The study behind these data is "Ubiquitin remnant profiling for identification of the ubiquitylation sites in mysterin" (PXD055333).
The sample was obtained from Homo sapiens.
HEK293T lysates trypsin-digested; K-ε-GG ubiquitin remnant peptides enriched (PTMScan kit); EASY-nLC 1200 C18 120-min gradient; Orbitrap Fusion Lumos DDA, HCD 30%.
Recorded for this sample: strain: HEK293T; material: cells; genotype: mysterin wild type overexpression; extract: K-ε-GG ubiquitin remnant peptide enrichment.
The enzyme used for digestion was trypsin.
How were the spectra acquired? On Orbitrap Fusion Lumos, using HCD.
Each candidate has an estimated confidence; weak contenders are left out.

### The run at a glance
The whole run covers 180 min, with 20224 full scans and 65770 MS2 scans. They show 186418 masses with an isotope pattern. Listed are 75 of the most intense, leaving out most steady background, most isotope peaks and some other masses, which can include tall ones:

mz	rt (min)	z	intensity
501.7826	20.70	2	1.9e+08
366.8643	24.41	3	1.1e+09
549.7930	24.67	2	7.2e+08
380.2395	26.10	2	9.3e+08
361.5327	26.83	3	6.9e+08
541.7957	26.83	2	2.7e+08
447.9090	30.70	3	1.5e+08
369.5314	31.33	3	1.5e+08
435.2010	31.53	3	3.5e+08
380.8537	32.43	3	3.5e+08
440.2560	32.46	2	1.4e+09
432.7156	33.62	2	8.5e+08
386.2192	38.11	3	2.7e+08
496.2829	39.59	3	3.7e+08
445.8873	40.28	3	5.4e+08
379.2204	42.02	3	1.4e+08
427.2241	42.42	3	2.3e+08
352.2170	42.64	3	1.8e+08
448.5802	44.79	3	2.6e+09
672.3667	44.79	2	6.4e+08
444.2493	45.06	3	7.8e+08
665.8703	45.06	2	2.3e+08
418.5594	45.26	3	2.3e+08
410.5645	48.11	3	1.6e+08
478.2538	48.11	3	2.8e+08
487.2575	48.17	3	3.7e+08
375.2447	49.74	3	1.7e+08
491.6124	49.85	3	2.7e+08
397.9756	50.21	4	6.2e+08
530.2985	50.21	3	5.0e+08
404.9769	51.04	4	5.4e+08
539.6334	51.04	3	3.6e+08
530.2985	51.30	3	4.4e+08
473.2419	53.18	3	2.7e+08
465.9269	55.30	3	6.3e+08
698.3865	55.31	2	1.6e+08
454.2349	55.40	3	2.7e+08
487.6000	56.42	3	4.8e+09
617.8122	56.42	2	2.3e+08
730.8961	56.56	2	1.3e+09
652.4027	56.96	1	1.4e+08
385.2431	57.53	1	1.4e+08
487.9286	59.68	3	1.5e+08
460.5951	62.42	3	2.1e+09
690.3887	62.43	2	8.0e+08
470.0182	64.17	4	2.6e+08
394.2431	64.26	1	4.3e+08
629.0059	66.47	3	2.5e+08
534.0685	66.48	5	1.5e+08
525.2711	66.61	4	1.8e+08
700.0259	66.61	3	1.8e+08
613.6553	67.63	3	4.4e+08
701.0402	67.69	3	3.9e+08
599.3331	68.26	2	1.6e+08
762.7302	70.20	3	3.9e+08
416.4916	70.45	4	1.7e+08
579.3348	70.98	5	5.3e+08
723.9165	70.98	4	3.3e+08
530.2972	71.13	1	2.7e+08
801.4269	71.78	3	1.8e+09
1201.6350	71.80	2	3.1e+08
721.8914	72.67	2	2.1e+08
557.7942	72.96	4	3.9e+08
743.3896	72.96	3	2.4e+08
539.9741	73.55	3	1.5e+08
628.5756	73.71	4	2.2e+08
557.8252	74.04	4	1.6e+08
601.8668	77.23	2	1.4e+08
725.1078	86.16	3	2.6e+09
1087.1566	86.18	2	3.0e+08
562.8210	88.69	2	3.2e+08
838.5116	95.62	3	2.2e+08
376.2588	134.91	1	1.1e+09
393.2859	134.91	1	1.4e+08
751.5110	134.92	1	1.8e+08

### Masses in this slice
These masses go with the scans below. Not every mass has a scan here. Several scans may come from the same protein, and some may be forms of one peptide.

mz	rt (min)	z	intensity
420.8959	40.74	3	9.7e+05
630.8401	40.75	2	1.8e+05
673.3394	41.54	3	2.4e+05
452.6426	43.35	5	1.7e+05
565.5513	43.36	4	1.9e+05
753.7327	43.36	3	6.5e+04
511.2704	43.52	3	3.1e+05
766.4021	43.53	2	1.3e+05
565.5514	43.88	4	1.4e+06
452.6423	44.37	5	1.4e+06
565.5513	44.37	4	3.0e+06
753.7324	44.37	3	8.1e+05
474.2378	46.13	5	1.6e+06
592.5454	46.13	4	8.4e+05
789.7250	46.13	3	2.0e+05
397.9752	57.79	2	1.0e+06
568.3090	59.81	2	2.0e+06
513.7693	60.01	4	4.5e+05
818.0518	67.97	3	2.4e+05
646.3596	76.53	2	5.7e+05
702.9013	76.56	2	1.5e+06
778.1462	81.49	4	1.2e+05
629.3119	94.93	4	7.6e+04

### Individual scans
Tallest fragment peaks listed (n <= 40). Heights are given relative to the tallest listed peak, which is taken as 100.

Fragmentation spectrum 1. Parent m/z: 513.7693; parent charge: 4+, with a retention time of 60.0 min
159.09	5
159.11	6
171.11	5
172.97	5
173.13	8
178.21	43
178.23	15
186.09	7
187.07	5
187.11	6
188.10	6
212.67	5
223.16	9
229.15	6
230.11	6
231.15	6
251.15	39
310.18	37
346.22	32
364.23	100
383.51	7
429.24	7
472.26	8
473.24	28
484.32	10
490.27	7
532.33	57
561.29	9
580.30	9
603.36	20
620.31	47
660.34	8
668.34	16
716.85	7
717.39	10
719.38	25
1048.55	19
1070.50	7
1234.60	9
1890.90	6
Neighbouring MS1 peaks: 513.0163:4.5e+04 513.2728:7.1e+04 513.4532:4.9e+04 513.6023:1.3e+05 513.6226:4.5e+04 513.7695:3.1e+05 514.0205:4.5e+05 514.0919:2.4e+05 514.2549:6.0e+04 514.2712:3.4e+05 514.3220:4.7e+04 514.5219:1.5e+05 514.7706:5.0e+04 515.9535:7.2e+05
Assignments: 186.09 (internal AN); 187.07 (internal GE); 223.16 (a2); 231.15 (b4++); 251.15 (b2); 310.18 (y2); 346.22 (b3-H2O); 364.23 (b3); 429.24 (internal SK(gg)V); 473.24 (y3); 532.33 (b5); 580.30 (y8-H2O++); 603.36 (b6); 620.31 (y4); 668.34 (y10++); 717.39 (b7); 719.38 (y5); 1048.55 (y7); 1234.60 (y9)
Peptide candidates:
* HLIPAANTGESK(gg)VFYYK - secure

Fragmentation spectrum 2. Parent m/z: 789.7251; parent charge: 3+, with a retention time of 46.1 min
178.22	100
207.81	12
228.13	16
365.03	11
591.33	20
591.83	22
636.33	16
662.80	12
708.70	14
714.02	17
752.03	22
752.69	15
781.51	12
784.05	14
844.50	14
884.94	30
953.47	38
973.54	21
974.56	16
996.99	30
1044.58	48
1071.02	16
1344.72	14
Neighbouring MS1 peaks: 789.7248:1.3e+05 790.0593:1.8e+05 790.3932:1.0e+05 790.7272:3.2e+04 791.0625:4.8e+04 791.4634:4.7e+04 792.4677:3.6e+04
Assignments: 228.13 (b2); 591.33 (y9++); 591.83 (y9++ iso1); 714.02 (y17+++); 752.03 (y18+++); 784.05 (prec-NH3+++); 844.50 (y6); 884.94 (y14++); 953.47 (y15++); 973.54 (y7); 996.99 (y16++); 1044.58 (y8); 1344.72 (y10)
Peptide candidates:
* LNFSHGTHEYHAETIK(gg)NVR - secure

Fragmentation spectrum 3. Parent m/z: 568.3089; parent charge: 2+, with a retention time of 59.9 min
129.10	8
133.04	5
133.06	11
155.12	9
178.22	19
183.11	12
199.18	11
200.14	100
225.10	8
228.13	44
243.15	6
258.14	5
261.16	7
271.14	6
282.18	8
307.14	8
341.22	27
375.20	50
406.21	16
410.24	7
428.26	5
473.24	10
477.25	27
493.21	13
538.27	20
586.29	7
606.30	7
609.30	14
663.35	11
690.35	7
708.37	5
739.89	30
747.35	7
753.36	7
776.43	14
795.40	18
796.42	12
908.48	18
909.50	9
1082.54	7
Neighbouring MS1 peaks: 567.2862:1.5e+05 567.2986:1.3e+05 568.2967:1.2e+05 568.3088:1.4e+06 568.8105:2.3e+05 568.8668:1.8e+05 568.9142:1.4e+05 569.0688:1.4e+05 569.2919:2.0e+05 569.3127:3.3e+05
Assignments: 133.06 (y1); 200.14 (a2); 228.13 (b2); 258.14 (internal SVA); 341.22 (b3); 375.20 (y2); 406.21 (internal YK(gg)); 410.24 (b4-H2O); 428.26 (b4); 477.25 (internal AYK(gg)); 538.27 (y3); 609.30 (y4); 708.37 (y5); 795.40 (y6); 908.48 (y7)
Peptide candidates:
* NLLSVAYK(gg)N - secure

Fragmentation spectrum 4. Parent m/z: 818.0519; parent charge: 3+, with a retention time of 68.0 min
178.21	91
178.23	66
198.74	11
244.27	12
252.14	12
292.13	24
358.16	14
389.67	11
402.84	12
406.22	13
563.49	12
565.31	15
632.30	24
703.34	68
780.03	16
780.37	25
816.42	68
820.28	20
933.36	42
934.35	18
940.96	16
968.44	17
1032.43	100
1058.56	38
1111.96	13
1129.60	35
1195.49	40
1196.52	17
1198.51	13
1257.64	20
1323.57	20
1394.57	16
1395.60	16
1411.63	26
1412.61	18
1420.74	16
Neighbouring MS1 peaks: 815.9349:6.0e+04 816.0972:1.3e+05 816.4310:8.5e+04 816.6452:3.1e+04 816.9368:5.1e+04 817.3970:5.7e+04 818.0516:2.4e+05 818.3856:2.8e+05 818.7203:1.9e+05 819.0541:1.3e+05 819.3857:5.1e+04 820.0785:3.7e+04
Assignments: 292.13 (internal YQ); 358.16 (internal EDL); 632.30 (y5); 703.34 (y6); 816.42 (y7); 820.28 (b6); 933.36 (b7); 968.44 (b8-CH4SO); 1032.43 (b8); 1058.56 (y8); 1129.60 (y9); 1195.49 (b9); 1257.64 (y10); 1323.57 (b10); 1394.57 (b11); 1420.74 (y11)
Peptide candidates:
* (ac)-M(ox)DDREDLVYQAK(gg)LAEQAER - secure

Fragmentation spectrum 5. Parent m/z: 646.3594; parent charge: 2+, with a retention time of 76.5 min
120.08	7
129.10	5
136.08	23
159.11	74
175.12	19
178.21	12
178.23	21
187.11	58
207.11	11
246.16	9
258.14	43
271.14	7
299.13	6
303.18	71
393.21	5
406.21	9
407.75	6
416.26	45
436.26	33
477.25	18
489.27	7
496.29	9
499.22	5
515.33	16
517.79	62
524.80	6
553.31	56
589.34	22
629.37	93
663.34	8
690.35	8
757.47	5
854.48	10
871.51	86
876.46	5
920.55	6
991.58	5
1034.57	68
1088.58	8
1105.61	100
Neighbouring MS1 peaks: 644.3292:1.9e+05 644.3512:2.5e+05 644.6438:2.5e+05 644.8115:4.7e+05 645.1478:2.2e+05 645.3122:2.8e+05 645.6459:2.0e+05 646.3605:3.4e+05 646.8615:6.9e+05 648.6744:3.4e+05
Assignments: 136.08 (immonium Y); 159.11 (a2); 175.12 (y1); 187.11 (b2); 246.16 (y2); 258.14 (b3); 303.18 (y3); 406.21 (internal YK(gg)); 416.26 (y4); 436.26 (y7++); 477.25 (internal AYK(gg)); 515.33 (y5); 517.79 (y8++); 553.31 (y9++); 629.37 (y6); 663.34 (b5); 854.48 (y7-NH3); 871.51 (y7); 876.46 (b7); 1034.57 (y8); 1088.58 (y9-NH3); 1105.61 (y9)
Peptide candidates:
* SVAYK(gg)NVIGAR - secure

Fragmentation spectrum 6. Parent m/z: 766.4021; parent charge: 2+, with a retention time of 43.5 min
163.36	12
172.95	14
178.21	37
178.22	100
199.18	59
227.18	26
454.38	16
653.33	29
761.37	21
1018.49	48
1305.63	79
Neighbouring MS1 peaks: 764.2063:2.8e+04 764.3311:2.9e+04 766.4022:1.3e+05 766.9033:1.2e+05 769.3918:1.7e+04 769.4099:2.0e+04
Assignments: 199.18 (a2); 227.18 (b2); 653.33 (y10++); 761.37 (y5); 1018.49 (y7); 1305.63 (y10)
Peptide candidates:
* IISSIEQK(gg)EENK - favoured
* IISSIEQKEENK(gg) - outside chance
Positional isomers that this scan does not fully resolve.

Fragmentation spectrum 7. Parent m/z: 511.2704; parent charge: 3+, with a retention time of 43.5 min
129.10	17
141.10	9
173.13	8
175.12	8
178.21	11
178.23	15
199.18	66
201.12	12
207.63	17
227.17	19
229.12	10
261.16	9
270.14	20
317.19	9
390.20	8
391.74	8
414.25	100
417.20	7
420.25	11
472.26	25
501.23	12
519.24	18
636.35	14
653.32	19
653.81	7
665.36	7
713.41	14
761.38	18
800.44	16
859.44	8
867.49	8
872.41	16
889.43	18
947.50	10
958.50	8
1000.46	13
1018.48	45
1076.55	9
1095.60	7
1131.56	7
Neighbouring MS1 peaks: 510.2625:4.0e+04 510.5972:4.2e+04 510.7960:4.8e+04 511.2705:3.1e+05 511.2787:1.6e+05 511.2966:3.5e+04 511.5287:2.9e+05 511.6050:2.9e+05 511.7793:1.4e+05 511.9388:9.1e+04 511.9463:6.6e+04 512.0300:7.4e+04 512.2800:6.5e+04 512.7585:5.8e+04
Assignments: 129.10 (y1-H2O); 173.13 (internal IS-CO); 199.18 (a2); 201.12 (internal IS); 227.17 (b2); 261.16 (y2); 390.20 (y3); 417.20 (internal SSIE); 519.24 (y4); 653.32 (y10++); 761.38 (y5); 872.41 (y6-NH3); 889.43 (y6); 1000.46 (y7-H2O); 1018.48 (y7); 1131.56 (y8)
Peptide candidates:
* IISSIEQK(gg)EENK - secure

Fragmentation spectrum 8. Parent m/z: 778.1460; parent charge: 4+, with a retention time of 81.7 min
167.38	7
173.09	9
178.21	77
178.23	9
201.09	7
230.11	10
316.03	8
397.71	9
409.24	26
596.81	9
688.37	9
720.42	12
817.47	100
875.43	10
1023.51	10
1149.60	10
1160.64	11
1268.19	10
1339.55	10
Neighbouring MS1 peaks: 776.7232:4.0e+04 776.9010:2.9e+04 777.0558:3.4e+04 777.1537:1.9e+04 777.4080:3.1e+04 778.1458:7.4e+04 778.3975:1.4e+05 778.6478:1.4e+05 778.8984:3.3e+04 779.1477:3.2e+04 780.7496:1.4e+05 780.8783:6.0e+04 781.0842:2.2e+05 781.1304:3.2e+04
Assignments: 173.09 (a2); 201.09 (b2); 230.11 (internal AAS); 409.24 (y7++); 720.42 (y6); 817.47 (y7); 1160.64 (y10)
Peptide candidates:
* EAAENSLVAYK(gg)AASDIAMTELPPTHPIR - uncertain

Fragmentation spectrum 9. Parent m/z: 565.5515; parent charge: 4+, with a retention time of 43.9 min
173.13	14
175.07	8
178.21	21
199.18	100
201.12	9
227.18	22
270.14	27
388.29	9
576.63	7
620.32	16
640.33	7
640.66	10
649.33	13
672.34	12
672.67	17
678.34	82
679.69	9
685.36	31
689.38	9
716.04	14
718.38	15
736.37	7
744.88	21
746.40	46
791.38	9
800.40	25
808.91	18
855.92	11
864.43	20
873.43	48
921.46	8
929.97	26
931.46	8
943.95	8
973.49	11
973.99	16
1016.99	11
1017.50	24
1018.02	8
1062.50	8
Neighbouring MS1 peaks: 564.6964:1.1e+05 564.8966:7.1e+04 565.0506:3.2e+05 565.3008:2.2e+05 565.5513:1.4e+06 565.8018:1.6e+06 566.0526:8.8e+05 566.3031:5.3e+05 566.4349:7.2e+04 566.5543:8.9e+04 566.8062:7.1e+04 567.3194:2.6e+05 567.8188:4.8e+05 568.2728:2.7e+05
Assignments: 173.13 (internal IS-CO); 175.07 (internal SS); 199.18 (a2); 201.12 (internal IS); 227.18 (b2); 388.29 (y3); 620.32 (y15+++); 649.33 (y16+++); 678.34 (y17+++); 689.38 (y6); 716.04 (y18+++); 736.37 (y12-NH3++); 744.88 (y12++); 746.40 (y7); 800.40 (y13-NH3++); 808.91 (y13++); 864.43 (y14-H2O++); 873.43 (y14++); 921.46 (y15-NH3++); 929.97 (y15++); 973.49 (y16++); 973.99 (y16++ iso1)
Peptide candidates:
* IISSIEQK(gg)EENKGGEDKLK - uncertain
* IISSIEQKEENK(gg)GGEDKLK - uncertain
Positional isomers that this scan does not fully resolve.

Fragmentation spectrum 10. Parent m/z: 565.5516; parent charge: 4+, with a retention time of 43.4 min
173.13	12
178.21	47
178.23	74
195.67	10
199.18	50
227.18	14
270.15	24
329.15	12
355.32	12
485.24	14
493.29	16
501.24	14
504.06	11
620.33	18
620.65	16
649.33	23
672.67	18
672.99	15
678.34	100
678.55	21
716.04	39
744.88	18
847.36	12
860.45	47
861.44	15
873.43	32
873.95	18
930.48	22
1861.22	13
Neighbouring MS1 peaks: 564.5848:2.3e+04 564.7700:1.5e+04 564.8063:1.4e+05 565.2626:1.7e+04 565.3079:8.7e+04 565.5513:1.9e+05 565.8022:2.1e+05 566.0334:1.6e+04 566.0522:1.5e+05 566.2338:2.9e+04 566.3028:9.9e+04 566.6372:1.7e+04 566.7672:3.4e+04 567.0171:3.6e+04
Assignments: 199.18 (a2); 227.18 (b2); 620.33 (y15+++); 649.33 (y16+++); 678.34 (y17+++); 716.04 (y18+++); 744.88 (y12++); 860.45 (y7); 873.43 (y14++)
Peptide candidates:
* IISSIEQKEENKGGEDK(gg)LK - probable

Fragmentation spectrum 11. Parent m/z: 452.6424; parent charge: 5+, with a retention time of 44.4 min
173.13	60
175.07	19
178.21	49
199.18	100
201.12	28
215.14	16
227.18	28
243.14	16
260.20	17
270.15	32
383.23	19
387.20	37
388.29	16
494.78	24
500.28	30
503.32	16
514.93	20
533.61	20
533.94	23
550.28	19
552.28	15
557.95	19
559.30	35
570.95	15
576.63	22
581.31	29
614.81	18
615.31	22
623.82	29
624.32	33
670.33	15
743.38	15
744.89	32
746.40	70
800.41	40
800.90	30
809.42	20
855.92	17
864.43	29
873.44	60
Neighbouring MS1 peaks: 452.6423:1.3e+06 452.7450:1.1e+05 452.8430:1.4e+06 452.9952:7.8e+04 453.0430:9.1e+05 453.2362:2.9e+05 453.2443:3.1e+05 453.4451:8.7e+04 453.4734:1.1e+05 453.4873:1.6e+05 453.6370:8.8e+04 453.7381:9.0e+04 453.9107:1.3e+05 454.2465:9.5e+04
The same neutral mass as scan 10, in a different charge state. A modification may sit on another residue here, which would move the fragments between the two sites. The peaks in common include scan 10's b2, y12++ and y14++.
Assignments: 173.13 (internal IS-CO); 175.07 (internal SS); 199.18 (a2); 201.12 (internal IS); 215.14 (internal IE-CO); 227.18 (b2); 243.14 (internal IE); 260.20 (y2); 383.23 (b4-H2O); 388.29 (y3); 494.78 (y9++); 503.32 (y4); 559.30 (y10++); 614.81 (y11-H2O++); 615.31 (y11-NH3++); 623.82 (y11++); 624.32 (y11++ iso1); 744.89 (y12++); 746.40 (y7); 800.41 (y13-NH3++); 864.43 (y14-H2O++); 873.44 (y14++)
Peptide candidates:
* IISSIEQK(gg)EENKGGEDKLK - probable

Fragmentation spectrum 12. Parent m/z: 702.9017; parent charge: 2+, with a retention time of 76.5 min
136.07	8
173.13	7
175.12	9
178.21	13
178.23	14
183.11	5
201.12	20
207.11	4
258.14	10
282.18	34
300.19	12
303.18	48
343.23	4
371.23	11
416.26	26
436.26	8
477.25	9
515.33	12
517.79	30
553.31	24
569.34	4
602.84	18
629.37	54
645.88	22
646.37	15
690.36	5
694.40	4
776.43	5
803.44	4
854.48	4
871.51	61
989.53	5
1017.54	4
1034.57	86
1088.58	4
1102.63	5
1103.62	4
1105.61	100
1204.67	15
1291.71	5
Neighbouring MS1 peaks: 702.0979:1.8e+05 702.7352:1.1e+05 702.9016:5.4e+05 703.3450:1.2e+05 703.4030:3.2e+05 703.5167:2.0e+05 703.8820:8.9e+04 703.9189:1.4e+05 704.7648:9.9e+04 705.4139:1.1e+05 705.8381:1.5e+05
Relative to scan 5, the neutral mass is about 113.08 Da heavier. The two peak together, so the shorter may have broken off the longer in the ion source. The peaks in common include that scan's y5, y6, y7, y7++, y8, y8++, y9 and y9++. Shifted by that mass: scan 5's b2 to 300.19 (b3 here), b3 to 371.23 (b4 here), b5 to 776.43 (b6 here), b7 to 989.53 (b8 here).
Assignments: 136.07 (immonium Y); 173.13 (a2); 175.12 (y1); 183.11 (b2-H2O); 201.12 (b2); 258.14 (internal SVA); 282.18 (b3-H2O); 300.19 (b3); 303.18 (y3); 343.23 (a4); 371.23 (b4); 416.26 (y4); 436.26 (y7++); 477.25 (internal AYK(gg)); 515.33 (y5); 517.79 (y8++); 553.31 (y9++); 569.34 (internal K(gg)NVI); 602.84 (y10++); 629.37 (y6); 776.43 (b6); 854.48 (y7-NH3); 871.51 (y7); 989.53 (b8); 1017.54 (y8-NH3); 1034.57 (y8); 1088.58 (y9-NH3); 1102.63 (b9); 1105.61 (y9); 1204.67 (y10); 1291.71 (y11)
Peptide candidates:
* LSVAYK(gg)NVIGAR - secure

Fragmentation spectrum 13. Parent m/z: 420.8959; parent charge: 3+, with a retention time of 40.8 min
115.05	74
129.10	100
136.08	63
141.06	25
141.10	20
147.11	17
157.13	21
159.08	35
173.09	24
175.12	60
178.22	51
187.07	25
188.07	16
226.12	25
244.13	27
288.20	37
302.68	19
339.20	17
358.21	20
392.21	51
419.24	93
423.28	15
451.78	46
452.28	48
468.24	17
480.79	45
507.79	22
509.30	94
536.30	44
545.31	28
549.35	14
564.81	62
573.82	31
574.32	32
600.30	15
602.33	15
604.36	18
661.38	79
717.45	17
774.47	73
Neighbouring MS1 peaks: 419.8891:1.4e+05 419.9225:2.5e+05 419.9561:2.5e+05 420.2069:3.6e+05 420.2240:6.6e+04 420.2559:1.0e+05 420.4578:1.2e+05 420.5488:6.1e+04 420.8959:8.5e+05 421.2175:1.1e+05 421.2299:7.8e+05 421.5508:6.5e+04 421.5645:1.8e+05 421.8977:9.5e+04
Assignments: 115.05 (b2); 159.08 (internal GE-CO); 175.12 (y1); 187.07 (internal GE); 244.13 (internal DK); 288.20 (y2); 419.24 (y3); 451.78 (y6++); 452.28 (y6++ iso1); 509.30 (y7++); 564.81 (y8-H2O++); 573.82 (y8++); 574.32 (y8++ iso1); 600.30 (b6); 602.33 (y9++); 661.38 (y4); 774.47 (y5)
Peptide candidates:
* GGEDKLK(gg)MIR - secure

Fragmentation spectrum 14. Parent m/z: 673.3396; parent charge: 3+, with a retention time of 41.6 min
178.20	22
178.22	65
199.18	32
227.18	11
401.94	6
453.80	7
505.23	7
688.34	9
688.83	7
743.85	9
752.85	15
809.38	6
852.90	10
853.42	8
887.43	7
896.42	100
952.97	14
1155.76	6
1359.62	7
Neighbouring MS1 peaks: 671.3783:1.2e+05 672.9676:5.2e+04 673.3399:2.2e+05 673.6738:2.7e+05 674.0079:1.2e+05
Against scan 11, this peptide measures about 241.18 Da lighter. Recurring here: scan 11's b2. Shifted by that mass, divided by the ion's charge: scan 11's y7 to 505.23 (y5 here), y14++ to 752.85 (y12++ here).
Assignments: 199.18 (a2); 227.18 (b2); 505.23 (y5); 688.34 (y11++); 743.85 (y12-H2O++); 752.85 (y12++); 809.38 (y13++); 852.90 (y14++); 887.43 (y15-H2O++); 896.42 (y15++); 952.97 (y16++)
Peptide candidates:
* IISSIEQK(gg)EENKGGEDK - uncertain
* IISSIEQKEENK(gg)GGEDK - outside chance
Positional isomers that this scan does not fully resolve.

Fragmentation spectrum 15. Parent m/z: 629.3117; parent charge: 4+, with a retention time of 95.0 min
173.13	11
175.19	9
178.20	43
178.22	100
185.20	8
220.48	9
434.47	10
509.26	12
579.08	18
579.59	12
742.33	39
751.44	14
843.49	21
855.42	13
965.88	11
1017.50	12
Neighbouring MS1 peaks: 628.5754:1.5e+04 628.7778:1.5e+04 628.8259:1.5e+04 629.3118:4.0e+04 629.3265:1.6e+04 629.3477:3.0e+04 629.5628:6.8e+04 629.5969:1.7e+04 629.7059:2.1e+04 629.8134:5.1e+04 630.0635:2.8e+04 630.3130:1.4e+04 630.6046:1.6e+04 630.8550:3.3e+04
Assignments: 509.26 (b9++); 742.33 (y6); 855.42 (y7); 1017.50 (b9)
Peptide candidates:
* LAK(gg)AAFDDAIAELDTLSEESYK - uncertain

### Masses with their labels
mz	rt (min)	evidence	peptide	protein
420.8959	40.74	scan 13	GGEDKLK(gg)MIR	YWHAE
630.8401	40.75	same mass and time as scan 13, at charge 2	GGEDKLK(gg)MIR	YWHAE
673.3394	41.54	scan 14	IISSIEQK(gg)EENKGGEDK (site uncertain)	YWHAE
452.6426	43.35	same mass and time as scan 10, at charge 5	IISSIEQKEENKGGEDK(gg)LK	YWHAE
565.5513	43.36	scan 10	IISSIEQKEENKGGEDK(gg)LK	YWHAE
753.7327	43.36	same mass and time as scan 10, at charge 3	IISSIEQKEENKGGEDK(gg)LK	YWHAE
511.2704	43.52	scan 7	IISSIEQK(gg)EENK	YWHAE
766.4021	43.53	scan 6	IISSIEQK(gg)EENK (site uncertain)	YWHAE
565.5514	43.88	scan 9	IISSIEQK(gg)EENKGGEDKLK (site uncertain)	YWHAE
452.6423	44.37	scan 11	IISSIEQK(gg)EENKGGEDKLK	YWHAE
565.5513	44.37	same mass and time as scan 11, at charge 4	IISSIEQK(gg)EENKGGEDKLK	YWHAE
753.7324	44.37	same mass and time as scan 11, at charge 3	IISSIEQK(gg)EENKGGEDKLK	YWHAE
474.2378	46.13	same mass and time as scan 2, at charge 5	LNFSHGTHEYHAETIK(gg)NVR	PKM
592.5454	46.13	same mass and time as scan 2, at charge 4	LNFSHGTHEYHAETIK(gg)NVR	PKM
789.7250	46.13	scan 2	LNFSHGTHEYHAETIK(gg)NVR	PKM
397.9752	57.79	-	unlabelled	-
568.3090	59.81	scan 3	NLLSVAYK(gg)N	YWHAE (or a close relative)
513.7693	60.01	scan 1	HLIPAANTGESK(gg)VFYYK	YWHAE
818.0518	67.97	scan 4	(ac)-M(ox)DDREDLVYQAK(gg)LAEQAER	YWHAE
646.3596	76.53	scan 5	SVAYK(gg)NVIGAR	YWHAE
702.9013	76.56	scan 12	LSVAYK(gg)NVIGAR	YWHAE
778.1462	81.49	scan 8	EAAENSLVAYK(gg)AASDIAMTELPPTHPIR (uncertain)	YWHAE, if the peptide is right
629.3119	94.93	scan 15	LAK(gg)AAFDDAIAELDTLSEESYK (uncertain)	YWHAE, if the peptide is right

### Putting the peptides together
- Scans 1, 3, 4, 5, 6, 7, 9, 10, 11, 12, 13 and 14: 9 peptides of 14-3-3 protein epsilon (YWHAE, P62258). These scans cover residues 1-19, 43-56, 62-83 and 107-123 of its 255 residues. 1 of the peptides could also come from a close relative. Scans 8 and 15 may belong here too.